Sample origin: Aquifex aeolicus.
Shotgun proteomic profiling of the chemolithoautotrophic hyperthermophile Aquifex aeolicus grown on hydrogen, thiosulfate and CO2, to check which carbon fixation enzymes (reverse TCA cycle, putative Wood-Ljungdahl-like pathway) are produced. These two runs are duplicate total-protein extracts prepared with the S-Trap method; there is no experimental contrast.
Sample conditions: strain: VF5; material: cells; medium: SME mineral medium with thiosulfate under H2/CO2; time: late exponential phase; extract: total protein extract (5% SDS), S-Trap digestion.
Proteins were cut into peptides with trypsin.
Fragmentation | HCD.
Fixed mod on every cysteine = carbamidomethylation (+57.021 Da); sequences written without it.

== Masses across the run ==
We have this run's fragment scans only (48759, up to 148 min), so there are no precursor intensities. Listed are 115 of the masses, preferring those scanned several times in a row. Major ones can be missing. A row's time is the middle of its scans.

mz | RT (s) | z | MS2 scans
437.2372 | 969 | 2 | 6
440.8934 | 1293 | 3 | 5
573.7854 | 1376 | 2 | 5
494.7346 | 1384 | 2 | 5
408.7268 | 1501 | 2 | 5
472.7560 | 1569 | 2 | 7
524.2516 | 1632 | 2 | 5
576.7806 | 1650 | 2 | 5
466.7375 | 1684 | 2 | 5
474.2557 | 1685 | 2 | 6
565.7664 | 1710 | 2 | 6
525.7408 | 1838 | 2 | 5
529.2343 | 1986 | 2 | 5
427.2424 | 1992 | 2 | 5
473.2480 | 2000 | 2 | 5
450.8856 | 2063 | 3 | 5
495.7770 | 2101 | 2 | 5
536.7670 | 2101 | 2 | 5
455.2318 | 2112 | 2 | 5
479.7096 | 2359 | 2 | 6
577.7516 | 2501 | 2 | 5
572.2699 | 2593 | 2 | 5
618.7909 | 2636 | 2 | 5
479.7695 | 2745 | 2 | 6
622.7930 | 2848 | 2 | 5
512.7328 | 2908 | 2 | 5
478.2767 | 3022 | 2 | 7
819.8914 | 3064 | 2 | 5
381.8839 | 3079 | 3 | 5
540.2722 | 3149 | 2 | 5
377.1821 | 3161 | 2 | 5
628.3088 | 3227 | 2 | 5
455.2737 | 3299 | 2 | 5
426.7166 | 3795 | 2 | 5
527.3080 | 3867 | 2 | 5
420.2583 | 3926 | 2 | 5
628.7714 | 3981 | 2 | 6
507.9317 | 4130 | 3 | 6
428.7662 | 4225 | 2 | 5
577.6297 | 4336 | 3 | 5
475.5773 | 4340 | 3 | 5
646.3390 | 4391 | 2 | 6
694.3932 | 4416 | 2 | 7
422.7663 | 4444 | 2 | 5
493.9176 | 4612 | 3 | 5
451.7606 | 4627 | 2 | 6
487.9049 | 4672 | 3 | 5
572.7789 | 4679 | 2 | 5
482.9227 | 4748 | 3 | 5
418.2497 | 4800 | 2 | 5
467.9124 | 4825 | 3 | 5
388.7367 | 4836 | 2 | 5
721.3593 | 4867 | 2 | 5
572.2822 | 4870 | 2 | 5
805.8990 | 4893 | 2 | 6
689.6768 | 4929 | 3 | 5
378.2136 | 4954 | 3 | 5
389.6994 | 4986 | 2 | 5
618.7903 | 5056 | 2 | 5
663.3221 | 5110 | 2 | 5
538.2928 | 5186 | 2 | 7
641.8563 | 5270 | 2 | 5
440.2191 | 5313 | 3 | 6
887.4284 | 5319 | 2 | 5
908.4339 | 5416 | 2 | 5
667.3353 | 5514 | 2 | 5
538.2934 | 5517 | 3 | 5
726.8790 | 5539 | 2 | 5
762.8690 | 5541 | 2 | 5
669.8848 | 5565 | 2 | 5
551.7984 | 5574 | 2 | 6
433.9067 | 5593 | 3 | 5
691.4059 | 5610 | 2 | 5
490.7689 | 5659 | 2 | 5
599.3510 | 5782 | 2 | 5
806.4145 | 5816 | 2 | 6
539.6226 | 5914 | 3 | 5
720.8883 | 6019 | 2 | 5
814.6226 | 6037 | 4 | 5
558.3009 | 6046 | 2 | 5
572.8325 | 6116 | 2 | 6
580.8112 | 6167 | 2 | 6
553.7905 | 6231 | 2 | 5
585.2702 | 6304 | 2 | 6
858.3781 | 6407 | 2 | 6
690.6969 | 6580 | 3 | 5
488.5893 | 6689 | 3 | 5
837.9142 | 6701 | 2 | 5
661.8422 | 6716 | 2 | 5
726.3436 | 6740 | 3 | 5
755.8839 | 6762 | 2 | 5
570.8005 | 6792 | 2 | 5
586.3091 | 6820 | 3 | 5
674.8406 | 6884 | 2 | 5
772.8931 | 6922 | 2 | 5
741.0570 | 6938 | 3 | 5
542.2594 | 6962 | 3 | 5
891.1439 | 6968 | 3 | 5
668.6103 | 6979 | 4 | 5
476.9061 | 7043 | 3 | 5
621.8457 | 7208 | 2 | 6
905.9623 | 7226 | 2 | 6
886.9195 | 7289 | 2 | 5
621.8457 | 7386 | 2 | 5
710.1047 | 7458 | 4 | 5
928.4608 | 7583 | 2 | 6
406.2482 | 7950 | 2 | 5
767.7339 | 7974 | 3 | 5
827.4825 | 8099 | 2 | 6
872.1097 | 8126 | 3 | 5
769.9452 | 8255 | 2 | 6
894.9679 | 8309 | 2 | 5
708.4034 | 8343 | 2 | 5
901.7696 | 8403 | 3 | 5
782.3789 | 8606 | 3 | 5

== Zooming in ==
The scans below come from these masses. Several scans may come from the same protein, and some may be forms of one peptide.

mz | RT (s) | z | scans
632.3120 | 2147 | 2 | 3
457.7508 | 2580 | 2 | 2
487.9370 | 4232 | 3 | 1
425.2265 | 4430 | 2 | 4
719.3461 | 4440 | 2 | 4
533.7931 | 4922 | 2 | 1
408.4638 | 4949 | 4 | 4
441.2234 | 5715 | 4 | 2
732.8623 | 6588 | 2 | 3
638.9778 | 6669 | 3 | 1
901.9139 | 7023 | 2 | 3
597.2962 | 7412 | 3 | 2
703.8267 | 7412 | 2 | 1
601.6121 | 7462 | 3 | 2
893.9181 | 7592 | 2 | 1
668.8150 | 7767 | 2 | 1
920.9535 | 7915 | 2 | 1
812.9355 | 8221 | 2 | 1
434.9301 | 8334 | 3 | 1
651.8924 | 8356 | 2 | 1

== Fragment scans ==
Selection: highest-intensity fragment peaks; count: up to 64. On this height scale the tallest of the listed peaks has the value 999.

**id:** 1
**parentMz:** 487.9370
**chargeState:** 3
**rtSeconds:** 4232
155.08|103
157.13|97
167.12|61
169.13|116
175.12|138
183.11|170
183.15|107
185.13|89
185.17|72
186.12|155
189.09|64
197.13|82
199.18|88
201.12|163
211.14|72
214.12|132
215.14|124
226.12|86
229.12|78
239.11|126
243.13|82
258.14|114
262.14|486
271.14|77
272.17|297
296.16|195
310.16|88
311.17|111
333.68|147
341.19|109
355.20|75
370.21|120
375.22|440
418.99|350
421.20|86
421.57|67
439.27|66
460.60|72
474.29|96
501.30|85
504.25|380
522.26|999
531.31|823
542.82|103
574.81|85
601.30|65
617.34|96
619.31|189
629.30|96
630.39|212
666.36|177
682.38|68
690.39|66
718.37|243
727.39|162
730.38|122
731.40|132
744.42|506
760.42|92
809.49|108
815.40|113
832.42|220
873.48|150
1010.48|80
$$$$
Fragment matches:
y2: 262.14
y3: 375.22
y4: 474.29
y5: 531.31
y6: 630.39
y7: 744.42
b2: 258.14
b3: 421.20
b4: 522.26
b5: 619.31
b5²⁺: 310.16
b6: 718.37
b7: 832.42
y7-NH3: 727.39
b4-H2O: 504.25
b5-H2O: 601.30
b7-NH3: 815.40
precursor²⁺: 731.40
PV-CO internal: 169.13
VN-CO internal: 186.12
PV internal: 197.13
ID-CO internal: 201.12
VN internal: 214.12
ID internal: 229.12
NVG internal: 271.14
PVN internal: 311.17
VNVG internal: 370.21
Call: KEYTPVNVGVIDK 99%
Source protein: Large ribosomal subunit protein uL15 (rplO, O67561)

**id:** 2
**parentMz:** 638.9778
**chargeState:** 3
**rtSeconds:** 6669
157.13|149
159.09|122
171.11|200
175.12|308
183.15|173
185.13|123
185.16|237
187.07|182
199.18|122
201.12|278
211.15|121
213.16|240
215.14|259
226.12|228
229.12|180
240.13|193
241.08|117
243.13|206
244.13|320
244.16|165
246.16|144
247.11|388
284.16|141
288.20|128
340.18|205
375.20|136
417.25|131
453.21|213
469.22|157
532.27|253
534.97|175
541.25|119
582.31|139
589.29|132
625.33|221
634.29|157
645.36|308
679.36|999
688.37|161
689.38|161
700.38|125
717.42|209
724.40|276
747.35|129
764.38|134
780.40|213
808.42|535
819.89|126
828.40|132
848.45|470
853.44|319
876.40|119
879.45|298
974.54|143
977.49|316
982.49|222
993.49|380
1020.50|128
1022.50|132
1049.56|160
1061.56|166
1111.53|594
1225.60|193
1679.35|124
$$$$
Fragment matches:
y1: 175.12
y3: 469.22
y4: 582.31
y5: 679.36
y5²⁺: 340.18
y6: 780.40
y9: 1022.50
y14²⁺: 828.40
b6: 764.38
y14-NH3²⁺: 819.89
b6-NH3: 747.35
b7-NH3: 876.40
Call: KMPPYFEGGQTPLYMR 99%
Source protein: Large ribosomal subunit protein uL15 (rplO, O67561)

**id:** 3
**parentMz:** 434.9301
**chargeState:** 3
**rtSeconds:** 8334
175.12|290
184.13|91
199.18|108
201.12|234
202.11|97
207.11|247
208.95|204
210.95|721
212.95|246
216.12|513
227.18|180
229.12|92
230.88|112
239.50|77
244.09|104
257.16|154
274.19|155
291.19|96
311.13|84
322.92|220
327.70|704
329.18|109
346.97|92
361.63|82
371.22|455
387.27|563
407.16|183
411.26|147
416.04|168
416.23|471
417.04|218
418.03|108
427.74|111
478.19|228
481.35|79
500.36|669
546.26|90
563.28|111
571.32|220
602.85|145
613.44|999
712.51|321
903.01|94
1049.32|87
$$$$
Fragment matches:
y1: 175.12
y2: 274.19
y3: 387.27
y4: 500.36
y5: 613.44
y6: 712.51
b5: 478.19
y2-NH3: 257.16
a2: 207.11
GAD internal: 244.09
YGAD internal: 407.16
Call: AYGADIVLLIVR 99%
Source protein: Indole-3-glycerol phosphate synthase (trpC, O67657)

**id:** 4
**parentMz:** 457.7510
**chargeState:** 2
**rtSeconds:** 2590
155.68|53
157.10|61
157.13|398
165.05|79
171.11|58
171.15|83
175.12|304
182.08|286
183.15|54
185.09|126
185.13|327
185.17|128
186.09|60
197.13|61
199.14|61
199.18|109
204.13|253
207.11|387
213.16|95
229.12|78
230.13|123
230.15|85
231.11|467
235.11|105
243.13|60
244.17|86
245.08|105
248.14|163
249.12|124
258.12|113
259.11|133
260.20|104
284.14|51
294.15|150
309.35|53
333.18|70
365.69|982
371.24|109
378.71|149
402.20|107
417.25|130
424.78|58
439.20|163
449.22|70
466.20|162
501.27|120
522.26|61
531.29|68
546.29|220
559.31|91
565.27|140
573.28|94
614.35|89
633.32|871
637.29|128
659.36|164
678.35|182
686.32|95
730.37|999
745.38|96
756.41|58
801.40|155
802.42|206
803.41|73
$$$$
Fragment matches: -
Call: no peptide assigned

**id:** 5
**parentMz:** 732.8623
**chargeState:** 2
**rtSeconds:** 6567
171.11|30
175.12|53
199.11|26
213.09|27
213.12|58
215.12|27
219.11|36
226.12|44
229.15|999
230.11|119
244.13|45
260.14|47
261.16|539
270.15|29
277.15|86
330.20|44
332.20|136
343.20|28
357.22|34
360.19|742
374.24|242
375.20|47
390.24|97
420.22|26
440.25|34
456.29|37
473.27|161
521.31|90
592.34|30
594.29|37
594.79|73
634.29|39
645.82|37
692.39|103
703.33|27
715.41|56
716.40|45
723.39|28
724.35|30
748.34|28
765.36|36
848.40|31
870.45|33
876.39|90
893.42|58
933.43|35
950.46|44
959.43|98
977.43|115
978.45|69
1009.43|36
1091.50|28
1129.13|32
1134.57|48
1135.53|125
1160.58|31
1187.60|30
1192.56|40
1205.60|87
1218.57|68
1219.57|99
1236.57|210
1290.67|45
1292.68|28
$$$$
Fragment matches:
y2: 229.15
y3: 330.20
y11: 1205.60
b2: 260.14
b7: 893.42
b8: 950.46
b10: 1135.53
b11: 1236.57
y4-H2O: 440.25
y10-NH3: 1091.50
b7-NH3: 876.39
b8-NH3: 933.43
b11-H2O: 1218.57
precursor-NH3²⁺: 724.35
PPYFE internal: 634.29
b11-H2O M+1: 1219.57
Call: KMPPYFEGGQTPL 99%
Source protein: Large ribosomal subunit protein uL15 (rplO, O67561)

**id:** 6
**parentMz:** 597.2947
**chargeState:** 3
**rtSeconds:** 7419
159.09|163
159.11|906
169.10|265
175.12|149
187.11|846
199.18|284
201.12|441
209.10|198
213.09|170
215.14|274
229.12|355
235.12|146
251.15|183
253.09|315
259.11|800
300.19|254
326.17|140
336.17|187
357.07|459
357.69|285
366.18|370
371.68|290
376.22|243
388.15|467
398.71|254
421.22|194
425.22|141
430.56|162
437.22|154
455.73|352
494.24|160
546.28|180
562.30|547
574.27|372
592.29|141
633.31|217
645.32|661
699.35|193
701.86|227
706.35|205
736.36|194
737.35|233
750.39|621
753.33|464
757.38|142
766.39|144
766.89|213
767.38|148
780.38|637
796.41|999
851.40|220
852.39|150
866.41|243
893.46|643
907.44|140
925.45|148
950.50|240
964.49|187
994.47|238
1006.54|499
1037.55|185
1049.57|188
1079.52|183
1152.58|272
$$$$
Fragment matches:
y4: 376.22
y5: 562.30
y6: 699.35
y7: 796.41
y7²⁺: 398.71
y9: 1037.55
y10: 1152.58
y11²⁺: 645.32
y12²⁺: 701.86
y13²⁺: 766.39
b2: 259.11
b3: 388.15
b6: 753.33
b7: 866.41
b8: 994.47
y8-NH3: 907.44
y13-H2O²⁺: 757.38
LHD internal: 366.18
HDLQ internal: 494.24
immonium W: 159.09
y13²⁺ M+1: 766.89
Call: [+27.9949]-MVELHDLQPHWGATK 75%
Source protein: Large ribosomal subunit protein uL15 (rplO, O67561), if the peptide is right

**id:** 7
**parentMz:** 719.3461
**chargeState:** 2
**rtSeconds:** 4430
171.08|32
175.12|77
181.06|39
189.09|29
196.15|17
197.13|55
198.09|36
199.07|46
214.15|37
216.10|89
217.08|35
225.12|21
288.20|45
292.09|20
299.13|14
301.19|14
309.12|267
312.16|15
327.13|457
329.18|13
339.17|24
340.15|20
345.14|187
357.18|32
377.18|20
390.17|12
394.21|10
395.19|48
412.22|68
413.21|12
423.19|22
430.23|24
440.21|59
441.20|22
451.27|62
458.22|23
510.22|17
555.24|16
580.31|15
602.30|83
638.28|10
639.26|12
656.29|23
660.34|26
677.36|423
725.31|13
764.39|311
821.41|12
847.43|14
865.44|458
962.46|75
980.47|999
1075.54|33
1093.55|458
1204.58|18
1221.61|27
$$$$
Fragment matches:
y1: 175.12
y2: 288.20
y3: 451.27
y4: 580.31
y5: 677.36
y6: 764.39
y7: 865.44
y8: 980.47
y9: 1093.55
y10: 1221.61
b2: 217.08
b3: 345.14
b4: 458.22
y5-NH3: 660.34
y7-H2O: 847.43
y8-H2O: 962.46
y9-H2O: 1075.54
y10-NH3: 1204.58
y10-H2O²⁺: 602.30
b2-H2O: 199.07
b3-H2O: 327.13
b4-H2O: 440.21
b4-NH3: 441.20
b5-H2O: 555.24
b6-H2O: 656.29
a2: 189.09
a4: 430.23
SQ-H2O internal: 198.09
SQ internal: 216.10
SQI internal: 329.18
QID internal: 357.18
PEY internal: 390.17
Call: ESQIDTSPEYLR 99%
Source protein: Indole-3-glycerol phosphate synthase (trpC, O67657)

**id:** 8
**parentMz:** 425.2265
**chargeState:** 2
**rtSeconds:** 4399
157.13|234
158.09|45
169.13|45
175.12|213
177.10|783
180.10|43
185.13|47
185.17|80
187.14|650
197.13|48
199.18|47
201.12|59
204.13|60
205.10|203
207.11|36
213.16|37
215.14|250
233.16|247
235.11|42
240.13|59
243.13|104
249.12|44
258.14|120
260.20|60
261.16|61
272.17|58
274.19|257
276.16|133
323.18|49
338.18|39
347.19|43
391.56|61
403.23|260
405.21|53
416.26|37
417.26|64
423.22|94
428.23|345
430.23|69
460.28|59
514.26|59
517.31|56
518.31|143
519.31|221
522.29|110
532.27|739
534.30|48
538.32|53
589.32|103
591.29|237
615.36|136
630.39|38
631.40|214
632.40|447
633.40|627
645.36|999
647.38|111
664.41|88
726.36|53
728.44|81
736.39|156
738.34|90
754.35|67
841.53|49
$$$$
Fragment matches:
y1: 175.12
y2: 274.19
y3: 403.23
y4: 532.27
y5: 645.36
y5²⁺: 323.18
b2: 205.10
y1-NH3: 158.09
y4-H2O: 514.26
a2: 177.10
Call: GFLEEVR 99%
Source protein: Indole-3-glycerol phosphate synthase (trpC, O67657)

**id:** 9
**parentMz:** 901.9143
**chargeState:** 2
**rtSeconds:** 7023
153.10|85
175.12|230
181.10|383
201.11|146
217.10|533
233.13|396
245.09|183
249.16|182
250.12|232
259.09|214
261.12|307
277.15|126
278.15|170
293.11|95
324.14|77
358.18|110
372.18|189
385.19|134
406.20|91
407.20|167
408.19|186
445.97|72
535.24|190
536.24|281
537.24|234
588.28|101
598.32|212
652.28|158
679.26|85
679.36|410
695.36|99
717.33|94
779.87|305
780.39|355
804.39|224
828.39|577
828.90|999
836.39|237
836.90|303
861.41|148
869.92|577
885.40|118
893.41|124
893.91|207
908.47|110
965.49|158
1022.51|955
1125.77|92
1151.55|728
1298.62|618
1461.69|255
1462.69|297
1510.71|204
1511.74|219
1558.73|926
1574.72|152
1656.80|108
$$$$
Relative to scan 2, the neutral mass is about 112.10 Da lighter. The peaks in common include scan 2's y1, y5, y9 and y14²⁺. Shifted by that mass: scan 2's b6 to 652.28 (b5 here).
Fragment matches:
y1: 175.12
y5: 679.36
y7: 908.47
y8: 965.49
y9: 1022.51
y10: 1151.55
y11: 1298.62
y12: 1461.69
y13: 1558.73
y13²⁺: 779.87
y14²⁺: 828.39
b2: 245.09
b5: 652.28
b2-CH4SO: 181.10
b3-H2O: 324.14
b5-CH4SO: 588.28
b6-CH4SO: 717.33
a2: 217.10
precursor-CH4SO²⁺: 869.92
precursor-NH3²⁺: 893.41
PY-CO internal: 233.13
LY-CO internal: 249.16
PY internal: 261.12
LY internal: 277.15
PPY internal: 358.18
PYF internal: 408.19
PYFE internal: 537.24
y14²⁺ M+1: 828.90
precursor-NH3²⁺ M+1: 893.91
y12 M+1: 1462.69
Call: M[+15.9949]PPYFEGGQTPLYMR 99%
Source protein: Large ribosomal subunit protein uL15 (rplO, O67561)

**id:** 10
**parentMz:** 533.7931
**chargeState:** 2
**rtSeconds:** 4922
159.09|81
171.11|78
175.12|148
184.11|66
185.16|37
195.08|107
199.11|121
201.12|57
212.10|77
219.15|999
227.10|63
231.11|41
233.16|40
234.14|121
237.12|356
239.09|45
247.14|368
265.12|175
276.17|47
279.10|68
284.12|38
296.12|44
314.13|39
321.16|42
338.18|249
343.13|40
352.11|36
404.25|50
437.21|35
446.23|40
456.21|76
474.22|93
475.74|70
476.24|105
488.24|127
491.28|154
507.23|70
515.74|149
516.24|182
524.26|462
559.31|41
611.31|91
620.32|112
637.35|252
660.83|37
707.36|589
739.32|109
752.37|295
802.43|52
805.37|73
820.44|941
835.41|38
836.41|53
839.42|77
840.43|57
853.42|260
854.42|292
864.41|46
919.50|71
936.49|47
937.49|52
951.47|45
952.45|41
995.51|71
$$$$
Fragment matches:
y2: 234.14
y4: 404.25
y5: 491.28
y6: 620.32
y7: 707.36
y8: 820.44
y9: 919.50
b2: 247.14
y8-H2O: 802.43
a2: 219.15
Call: FVISESGISK 99%
Source protein: Indole-3-glycerol phosphate synthase (trpC, O67657)
Probable second peptide in the scan: NPTDIWYR, charge 2, m/z 532.76; its peaks: y1 175.12, b2 212.10, y2 338.18, y3 524.26, y4 637.35, y5 752.37, y6 853.42

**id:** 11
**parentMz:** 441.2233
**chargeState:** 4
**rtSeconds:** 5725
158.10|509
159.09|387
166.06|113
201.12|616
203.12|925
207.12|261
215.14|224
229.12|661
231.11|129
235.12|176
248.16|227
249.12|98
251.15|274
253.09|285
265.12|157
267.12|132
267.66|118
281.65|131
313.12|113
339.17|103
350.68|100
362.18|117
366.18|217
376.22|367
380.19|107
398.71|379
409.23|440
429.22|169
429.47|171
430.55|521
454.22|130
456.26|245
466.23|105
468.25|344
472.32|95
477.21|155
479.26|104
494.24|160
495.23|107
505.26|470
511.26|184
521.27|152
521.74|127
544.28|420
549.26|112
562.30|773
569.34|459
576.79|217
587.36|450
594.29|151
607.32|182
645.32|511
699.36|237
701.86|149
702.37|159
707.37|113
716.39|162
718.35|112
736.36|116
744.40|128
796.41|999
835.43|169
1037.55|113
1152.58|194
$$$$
Fragment matches:
y2: 248.16
y4: 376.22
y5: 562.30
y5²⁺: 281.65
y6: 699.36
y7: 796.41
y7²⁺: 398.71
y9: 1037.55
y10: 1152.58
y10²⁺: 576.79
y11²⁺: 645.32
y11³⁺: 430.55
y12²⁺: 701.86
y12³⁺: 468.25
y13³⁺: 511.26
y14³⁺: 544.28
b2: 231.11
y8-NH3²⁺: 454.22
a2: 203.12
VE-CO internal: 201.12
PH-CO internal: 207.12
VE internal: 229.12
PH internal: 235.12
LH internal: 251.15
HD internal: 253.09
ELH-H2O internal: 362.18
LHD internal: 366.18
ELH internal: 380.19
VELH internal: 479.26
HDLQ internal: 494.24
QPHW internal: 549.26
immonium W: 159.09
y12²⁺ M+1: 702.37
Call: MVELHDLQPHWGATK 99%
Source protein: Large ribosomal subunit protein uL15 (rplO, O67561)

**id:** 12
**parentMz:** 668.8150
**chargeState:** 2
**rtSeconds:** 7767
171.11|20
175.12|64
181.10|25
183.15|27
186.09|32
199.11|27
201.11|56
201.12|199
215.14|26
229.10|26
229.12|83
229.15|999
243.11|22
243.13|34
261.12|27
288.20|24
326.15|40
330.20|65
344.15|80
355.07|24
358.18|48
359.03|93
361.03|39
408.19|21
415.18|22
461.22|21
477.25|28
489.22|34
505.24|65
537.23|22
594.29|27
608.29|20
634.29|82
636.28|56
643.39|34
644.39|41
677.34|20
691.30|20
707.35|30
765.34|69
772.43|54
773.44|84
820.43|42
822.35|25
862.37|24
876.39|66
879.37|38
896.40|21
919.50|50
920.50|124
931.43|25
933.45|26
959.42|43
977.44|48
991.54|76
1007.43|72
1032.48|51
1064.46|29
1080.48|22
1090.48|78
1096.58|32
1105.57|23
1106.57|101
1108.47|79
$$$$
Against scan 5, this peptide measures about 128.09 Da lighter. Recurring here: that scan's y2 and y3. Moved by the same mass: scan 5's b7 to 765.34 (b6 here), b8 to 822.35 (b7 here), b10 to 1007.43 (b9 here), b11 to 1108.47 (b10 here).
Fragment matches:
y2: 229.15
y3: 330.20
b2: 229.10
b3: 326.15
b4: 489.22
b5: 636.28
b6: 765.34
b7: 822.35
b8: 879.37
b9: 1007.43
b10: 1108.47
a2: 201.11
a4: 461.22
a5: 608.29
a10: 1080.48
TP-CO internal: 171.11
TP-H2O internal: 181.10
GQ internal: 186.09
TP internal: 199.11
GGQ internal: 243.11
PY internal: 261.12
PPY internal: 358.18
PYF internal: 408.19
PPYF internal: 505.24
PYFE internal: 537.23
PPYFE internal: 634.29
PPYFEG internal: 691.30
Call: MPPYFEGGQTPL 99%
Source protein: Large ribosomal subunit protein uL15 (rplO, O67561)

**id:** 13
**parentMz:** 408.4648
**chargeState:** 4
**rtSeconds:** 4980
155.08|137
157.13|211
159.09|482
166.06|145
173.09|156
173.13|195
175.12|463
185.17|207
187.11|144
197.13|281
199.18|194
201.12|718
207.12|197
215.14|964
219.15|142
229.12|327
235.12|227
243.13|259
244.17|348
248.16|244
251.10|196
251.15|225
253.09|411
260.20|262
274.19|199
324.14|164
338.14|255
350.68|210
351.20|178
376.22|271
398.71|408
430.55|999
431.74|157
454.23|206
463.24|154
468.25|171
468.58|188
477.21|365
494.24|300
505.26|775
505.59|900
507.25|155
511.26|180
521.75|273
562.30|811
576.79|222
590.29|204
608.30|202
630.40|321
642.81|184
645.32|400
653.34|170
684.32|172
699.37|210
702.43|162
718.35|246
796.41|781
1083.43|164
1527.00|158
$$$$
Against scan 11, the neutral mass is about 131.03 Da lighter. The peaks in common include scan 11's y6, y7, y7²⁺, y10²⁺, y11²⁺, y11³⁺, y12³⁺ and y13³⁺.
Fragment matches:
y2: 248.16
y4: 376.22
y5: 562.30
y6: 699.37
y7: 796.41
y7²⁺: 398.71
y10²⁺: 576.79
y11²⁺: 645.32
y11³⁺: 430.55
y12³⁺: 468.25
y13³⁺: 511.26
b2: 229.12
a2: 201.12
HDLQ internal: 494.24
immonium W: 159.09
y12³⁺ M+1: 468.58
Call: VELHDLQPHWGATK 99%
Source protein: Large ribosomal subunit protein uL15 (rplO, O67561)

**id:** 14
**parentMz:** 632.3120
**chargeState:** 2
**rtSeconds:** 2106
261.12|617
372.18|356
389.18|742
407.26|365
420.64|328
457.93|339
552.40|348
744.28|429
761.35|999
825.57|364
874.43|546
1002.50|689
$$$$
Fragment matches:
y7: 761.35
y8: 874.43
y9: 1002.50
b2: 261.12
b3: 389.18
y7-H2O²⁺: 372.18
Call: PYQLSGGEQQR at M+1 80%
Source protein: ABC transporter (abcT6, O66733), if the peptide is right

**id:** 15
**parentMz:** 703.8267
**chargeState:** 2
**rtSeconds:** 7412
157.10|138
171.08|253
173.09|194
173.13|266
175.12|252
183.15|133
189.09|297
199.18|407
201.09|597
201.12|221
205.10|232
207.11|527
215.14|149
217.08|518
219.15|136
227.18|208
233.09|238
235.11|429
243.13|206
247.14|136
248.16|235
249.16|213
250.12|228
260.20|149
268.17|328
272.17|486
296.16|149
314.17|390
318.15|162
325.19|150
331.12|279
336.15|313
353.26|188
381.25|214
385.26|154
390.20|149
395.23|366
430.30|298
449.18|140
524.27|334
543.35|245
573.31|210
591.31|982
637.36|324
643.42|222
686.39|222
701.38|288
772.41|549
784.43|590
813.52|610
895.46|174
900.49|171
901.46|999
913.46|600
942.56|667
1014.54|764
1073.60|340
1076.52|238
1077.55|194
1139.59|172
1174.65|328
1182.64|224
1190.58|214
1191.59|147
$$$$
Fragment matches:
y2: 248.16
y3: 395.23
y4: 524.27
y5: 637.36
y6: 784.43
y7: 913.46
y8: 1076.52
y9: 1190.58
b2: 217.08
b3: 331.12
y7-H2O: 895.46
a2: 189.09
EFL internal: 390.20
Call: TDNYEFLEFTK 99%
Source protein: tRNA (guanine-N(7)-)-methyltransferase (trmB, O66479)

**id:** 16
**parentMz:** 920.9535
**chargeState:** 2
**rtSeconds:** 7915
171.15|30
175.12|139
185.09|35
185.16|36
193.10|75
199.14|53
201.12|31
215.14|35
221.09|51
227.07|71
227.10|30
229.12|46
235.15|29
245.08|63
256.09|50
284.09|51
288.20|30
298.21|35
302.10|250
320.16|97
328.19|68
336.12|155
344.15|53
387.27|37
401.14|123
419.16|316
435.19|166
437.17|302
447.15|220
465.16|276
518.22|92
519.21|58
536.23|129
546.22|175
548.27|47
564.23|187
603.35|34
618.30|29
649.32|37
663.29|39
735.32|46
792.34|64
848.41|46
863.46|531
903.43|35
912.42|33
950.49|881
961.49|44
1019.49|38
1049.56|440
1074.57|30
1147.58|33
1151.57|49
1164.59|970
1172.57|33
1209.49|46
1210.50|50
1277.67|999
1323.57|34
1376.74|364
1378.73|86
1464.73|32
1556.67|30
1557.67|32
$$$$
Fragment matches:
y1: 175.12
y2: 288.20
y3: 387.27
y5: 603.35
y7: 863.46
y8: 950.49
y9: 1049.56
y10: 1164.59
y11: 1277.67
y12: 1376.74
b2: 245.08
b3: 302.10
b4: 465.16
b5: 564.23
b7: 792.34
b2-H2O: 227.07
b3-H2O: 284.09
b4-H2O: 447.15
b5-H2O: 546.22
a4: 437.17
a5: 536.23
SP internal: 185.09
GY-CO internal: 193.10
ID-CO internal: 201.12
GY internal: 221.09
ID internal: 229.12
GYV internal: 320.16
VID internal: 328.19
DGY internal: 336.12
DGYV internal: 435.19
Call: EDGYVIDVSPYSEVLR 99%
Source protein: tRNA (guanine-N(7)-)-methyltransferase (trmB, O66479)

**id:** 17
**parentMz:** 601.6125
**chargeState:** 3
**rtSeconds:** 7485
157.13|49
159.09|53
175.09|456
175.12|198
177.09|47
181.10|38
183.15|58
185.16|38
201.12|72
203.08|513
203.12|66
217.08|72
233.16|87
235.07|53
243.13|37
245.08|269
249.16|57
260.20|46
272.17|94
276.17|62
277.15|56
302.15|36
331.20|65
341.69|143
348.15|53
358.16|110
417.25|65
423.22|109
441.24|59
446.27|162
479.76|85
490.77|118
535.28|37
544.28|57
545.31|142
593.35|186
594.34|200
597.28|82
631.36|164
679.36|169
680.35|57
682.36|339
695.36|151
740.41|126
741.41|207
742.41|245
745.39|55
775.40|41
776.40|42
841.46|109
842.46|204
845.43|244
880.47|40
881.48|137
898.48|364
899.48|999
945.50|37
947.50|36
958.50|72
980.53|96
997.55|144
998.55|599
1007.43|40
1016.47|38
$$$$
Fragment matches:
y1: 175.12
y5: 695.36
b9: 1007.43
y5-CH4SO: 631.36
Call: MPPYFEGGQTPLYM[+15.9949]R 55%
Source protein: Large ribosomal subunit protein uL15 (rplO, O67561), if the peptide is right

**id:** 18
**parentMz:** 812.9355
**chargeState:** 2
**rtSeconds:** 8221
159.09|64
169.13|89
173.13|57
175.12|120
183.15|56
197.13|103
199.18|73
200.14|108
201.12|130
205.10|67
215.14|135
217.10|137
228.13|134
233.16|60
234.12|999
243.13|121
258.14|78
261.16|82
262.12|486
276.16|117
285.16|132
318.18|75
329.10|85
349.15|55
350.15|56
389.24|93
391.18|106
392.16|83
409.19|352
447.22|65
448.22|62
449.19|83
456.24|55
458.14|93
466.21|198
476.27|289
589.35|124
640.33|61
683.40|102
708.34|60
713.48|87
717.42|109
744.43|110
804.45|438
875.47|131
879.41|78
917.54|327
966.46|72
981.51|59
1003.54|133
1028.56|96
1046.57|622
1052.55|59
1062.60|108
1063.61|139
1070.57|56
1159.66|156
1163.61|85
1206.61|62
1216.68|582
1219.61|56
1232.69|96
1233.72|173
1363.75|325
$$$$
Fragment matches:
y2: 276.16
y3: 389.24
y4: 476.27
y5: 589.35
y6: 717.42
y7: 804.45
y8: 917.54
y9: 1046.57
y10: 1159.66
y11: 1216.68
y12: 1363.75
b2: 262.12
b3: 409.19
b4: 466.21
b6: 708.34
y2-H2O: 258.14
y9-H2O: 1028.56
b3-H2O: 391.18
b3-NH3: 392.16
b4-NH3: 449.19
a2: 234.12
IS-CO internal: 173.13
IS internal: 201.12
FG internal: 205.10
IE-CO internal: 215.14
IE internal: 243.13
FGI internal: 318.18
FGIE internal: 447.22
Call: NFFGIEISQISIEK 99%
Source protein: tRNA (guanine-N(7)-)-methyltransferase (trmB, O66479)

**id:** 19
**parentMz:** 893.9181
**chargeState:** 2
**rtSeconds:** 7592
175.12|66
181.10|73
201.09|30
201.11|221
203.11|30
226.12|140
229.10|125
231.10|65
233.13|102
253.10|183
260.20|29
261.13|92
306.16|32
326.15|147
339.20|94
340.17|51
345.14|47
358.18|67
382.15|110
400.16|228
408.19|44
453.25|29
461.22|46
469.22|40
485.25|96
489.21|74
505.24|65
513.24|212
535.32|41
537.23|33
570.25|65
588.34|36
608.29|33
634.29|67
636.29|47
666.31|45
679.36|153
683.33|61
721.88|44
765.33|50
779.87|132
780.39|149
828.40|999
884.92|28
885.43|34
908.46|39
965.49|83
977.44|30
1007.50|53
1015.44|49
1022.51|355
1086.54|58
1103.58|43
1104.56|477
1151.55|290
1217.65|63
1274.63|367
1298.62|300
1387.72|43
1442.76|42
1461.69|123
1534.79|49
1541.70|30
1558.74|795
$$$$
Relative to scan 9, the neutral mass is about 15.99 Da lighter. The peaks in common include that scan's y8, y9, y10, y11, y12, y13, y13²⁺ and y14²⁺. Moved by the same mass: that scan's b5 to 636.29.
Fragment matches:
y2: 306.16
y3: 469.22
y5: 679.36
y7: 908.46
y8: 965.49
y9: 1022.51
y10: 1151.55
y11: 1298.62
y12: 1461.69
y13: 1558.74
y13²⁺: 779.87
y14²⁺: 828.40
b3: 326.15
b4: 489.21
b5: 636.29
b6: 765.33
y13-NH3: 1541.70
a4: 461.22
a5: 608.29
PPY internal: 358.18
PYF internal: 408.19
PPYF internal: 505.24
PYFE internal: 537.23
PPYFE internal: 634.29
Call: MPPYFEGGQTPLYMR 99%
Source protein: Large ribosomal subunit protein uL15 (rplO, O67561)
Probable second peptide in the scan: TENPQLPNELDFQLK, charge 2, m/z 893.45; its peaks: b3 345.14, y4 535.32, b5 570.25, b6 683.33, b7 780.39, y9 1103.58

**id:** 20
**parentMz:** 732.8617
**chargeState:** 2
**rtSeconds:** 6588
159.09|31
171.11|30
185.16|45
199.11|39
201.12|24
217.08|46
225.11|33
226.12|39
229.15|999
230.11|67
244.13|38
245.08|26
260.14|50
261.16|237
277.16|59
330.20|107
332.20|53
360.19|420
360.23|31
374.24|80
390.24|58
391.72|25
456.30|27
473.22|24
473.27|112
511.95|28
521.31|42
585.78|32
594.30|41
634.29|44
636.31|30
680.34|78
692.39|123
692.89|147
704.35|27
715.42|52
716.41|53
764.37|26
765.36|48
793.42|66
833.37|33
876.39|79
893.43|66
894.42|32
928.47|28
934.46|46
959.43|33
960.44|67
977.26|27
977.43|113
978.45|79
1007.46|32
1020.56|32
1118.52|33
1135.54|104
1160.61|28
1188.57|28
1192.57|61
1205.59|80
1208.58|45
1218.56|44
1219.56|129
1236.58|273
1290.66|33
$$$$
Same precursor as scan 5 and at about the same time. The peaks in common include that scan's b2, b7, b10, b11, y2, y3 and y11.
Fragment matches:
y2: 229.15
y3: 330.20
y11: 1205.59
b2: 260.14
b6: 764.37
b7: 893.43
b9: 1007.46
b10: 1135.54
b11: 1236.58
y11-NH3: 1188.57
b7-NH3: 876.39
b10-NH3: 1118.52
b11-H2O: 1218.56
b11-NH3: 1219.56
a11: 1208.58
TP-CO internal: 171.11
TP internal: 199.11
QT internal: 230.11
PPYFE internal: 634.29
Call: KMPPYFEGGQTPL 99%
Source protein: Large ribosomal subunit protein uL15 (rplO, O67561)

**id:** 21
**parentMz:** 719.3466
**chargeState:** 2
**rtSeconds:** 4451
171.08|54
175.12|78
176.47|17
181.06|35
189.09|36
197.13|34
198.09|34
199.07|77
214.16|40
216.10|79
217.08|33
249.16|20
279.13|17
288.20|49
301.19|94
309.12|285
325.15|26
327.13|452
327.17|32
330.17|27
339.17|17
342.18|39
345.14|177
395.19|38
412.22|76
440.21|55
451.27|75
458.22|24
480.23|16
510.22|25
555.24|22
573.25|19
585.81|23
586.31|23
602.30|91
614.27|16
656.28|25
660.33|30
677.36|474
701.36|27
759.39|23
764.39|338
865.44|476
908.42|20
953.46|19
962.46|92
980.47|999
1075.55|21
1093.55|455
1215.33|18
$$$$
The same precursor as scan 7 and at about the same time. Recurring here: that scan's y1, y2, y3, y5, y6, y7, y8 and y9.
Fragment matches:
y1: 175.12
y2: 288.20
y3: 451.27
y5: 677.36
y6: 764.39
y7: 865.44
y8: 980.47
y9: 1093.55
b2: 217.08
b3: 345.14
b4: 458.22
b5: 573.25
y5-NH3: 660.33
y8-H2O: 962.46
y9-H2O: 1075.55
y10-H2O²⁺: 602.30
b2-H2O: 199.07
b3-H2O: 327.13
b4-H2O: 440.21
b5-H2O: 555.24
b6-H2O: 656.28
a2: 189.09
SQ-H2O internal: 198.09
SQ internal: 216.10
IDT internal: 330.17
Call: ESQIDTSPEYLR 99%
Source protein: Indole-3-glycerol phosphate synthase (trpC, O67657)

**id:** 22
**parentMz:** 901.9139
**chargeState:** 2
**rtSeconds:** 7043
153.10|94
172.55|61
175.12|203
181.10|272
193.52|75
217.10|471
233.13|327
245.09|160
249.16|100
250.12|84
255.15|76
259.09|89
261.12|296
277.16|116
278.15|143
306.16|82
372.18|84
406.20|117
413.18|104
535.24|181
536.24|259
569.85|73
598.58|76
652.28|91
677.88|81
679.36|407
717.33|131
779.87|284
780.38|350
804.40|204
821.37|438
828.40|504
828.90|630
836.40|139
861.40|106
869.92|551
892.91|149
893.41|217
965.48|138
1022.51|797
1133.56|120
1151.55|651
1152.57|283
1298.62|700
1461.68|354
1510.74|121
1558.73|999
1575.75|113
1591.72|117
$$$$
The same precursor as scan 9 and at about the same time. Shared peaks include that scan's y8, y9, y10, y11, y12, y13, y13²⁺ and y14²⁺.
Fragment matches:
y1: 175.12
y2: 306.16
y5: 679.36
y8: 965.48
y9: 1022.51
y10: 1151.55
y11: 1298.62
y12: 1461.68
y13: 1558.73
y13²⁺: 779.87
y14²⁺: 828.40
b2: 245.09
b5: 652.28
y10-H2O: 1133.56
b2-CH4SO: 181.10
b3-CH4SO: 278.15
a2: 217.10
precursor-CH4SO²⁺: 869.92
precursor-H2O²⁺: 892.91
precursor-NH3²⁺: 893.41
PY-CO internal: 233.13
LY-CO internal: 249.16
PY internal: 261.12
LY internal: 277.16
y14²⁺ M+1: 828.90
Call: M[+15.9949]PPYFEGGQTPLYMR 99%
Source protein: Large ribosomal subunit protein uL15 (rplO, O67561)

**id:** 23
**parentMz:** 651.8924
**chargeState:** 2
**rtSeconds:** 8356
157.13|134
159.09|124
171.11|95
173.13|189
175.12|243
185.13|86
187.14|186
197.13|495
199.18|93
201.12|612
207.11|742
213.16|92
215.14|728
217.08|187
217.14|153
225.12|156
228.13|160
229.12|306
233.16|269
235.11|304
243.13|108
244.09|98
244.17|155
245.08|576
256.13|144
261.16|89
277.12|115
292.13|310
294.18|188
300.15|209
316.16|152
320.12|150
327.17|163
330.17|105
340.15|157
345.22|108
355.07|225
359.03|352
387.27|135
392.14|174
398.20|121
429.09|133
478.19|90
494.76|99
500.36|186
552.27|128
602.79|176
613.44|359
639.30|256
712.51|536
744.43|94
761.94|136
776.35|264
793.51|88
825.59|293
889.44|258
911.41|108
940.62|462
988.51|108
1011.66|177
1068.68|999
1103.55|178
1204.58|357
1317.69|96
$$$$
The same neutral mass as scan 3, in a different charge state and at about the same time. Shared peaks include scan 3's b5, y1, y3, y4, y5 and y6.
Fragment matches:
y1: 175.12
y3: 387.27
y4: 500.36
y5: 613.44
y6: 712.51
y7: 825.59
y8: 940.62
y9: 1011.66
y10: 1068.68
b2: 235.11
b3: 292.13
b5: 478.19
a2: 207.11
GAD internal: 244.09
ADI internal: 300.15
Call: AYGADIVLLIVR 99%
Source protein: Indole-3-glycerol phosphate synthase (trpC, O67657)

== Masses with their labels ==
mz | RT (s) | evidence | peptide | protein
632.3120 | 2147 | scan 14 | PYQLSGGEQQR at M+1 (uncertain) | abcT6, if the peptide is right
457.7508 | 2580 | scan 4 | no label | -
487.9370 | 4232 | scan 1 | KEYTPVNVGVIDK | rplO
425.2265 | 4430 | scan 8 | GFLEEVR | trpC
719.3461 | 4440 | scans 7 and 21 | ESQIDTSPEYLR | trpC
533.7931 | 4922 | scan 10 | FVISESGISK | trpC
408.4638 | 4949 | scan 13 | VELHDLQPHWGATK | rplO
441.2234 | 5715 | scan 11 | MVELHDLQPHWGATK | rplO
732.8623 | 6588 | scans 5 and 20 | KMPPYFEGGQTPL | rplO
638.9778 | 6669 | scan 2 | KMPPYFEGGQTPLYMR | rplO
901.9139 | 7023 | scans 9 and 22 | M[+15.9949]PPYFEGGQTPLYMR | rplO
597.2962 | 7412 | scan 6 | [+27.9949]-MVELHDLQPHWGATK (uncertain) | rplO, if the peptide is right
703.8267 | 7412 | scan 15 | TDNYEFLEFTK | trmB
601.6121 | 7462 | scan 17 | MPPYFEGGQTPLYM[+15.9949]R (uncertain) | rplO, if the peptide is right
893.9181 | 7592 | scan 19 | MPPYFEGGQTPLYMR | rplO
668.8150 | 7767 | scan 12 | MPPYFEGGQTPL | rplO
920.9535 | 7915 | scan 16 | EDGYVIDVSPYSEVLR | trmB
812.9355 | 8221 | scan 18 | NFFGIEISQISIEK | trmB
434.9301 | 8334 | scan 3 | AYGADIVLLIVR | trpC
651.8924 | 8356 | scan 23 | AYGADIVLLIVR | trpC

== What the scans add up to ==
- Scans 1, 2, 5, 9, 11, 12, 13, 19, 20 and 22: 7 peptides of Large ribosomal subunit protein uL15 (rplO, O67561). These scans cover residues 1-15, 47-62 and 74-86 of its 149 residues. Scans 6 and 17 may belong here too.
- Scans 3, 7, 8, 10, 21 and 23: 4 peptides of Indole-3-glycerol phosphate synthase (trpC, O67657). These scans cover residues 2-8, 12-23, 127-138 and 211-220 of its 257 residues.
- Scans 15, 16 and 18: 3 peptides of tRNA (guanine-N(7)-)-methyltransferase (trmB, O66479). These scans cover residues 42-55, 132-142 and 266-281 of its 297 residues.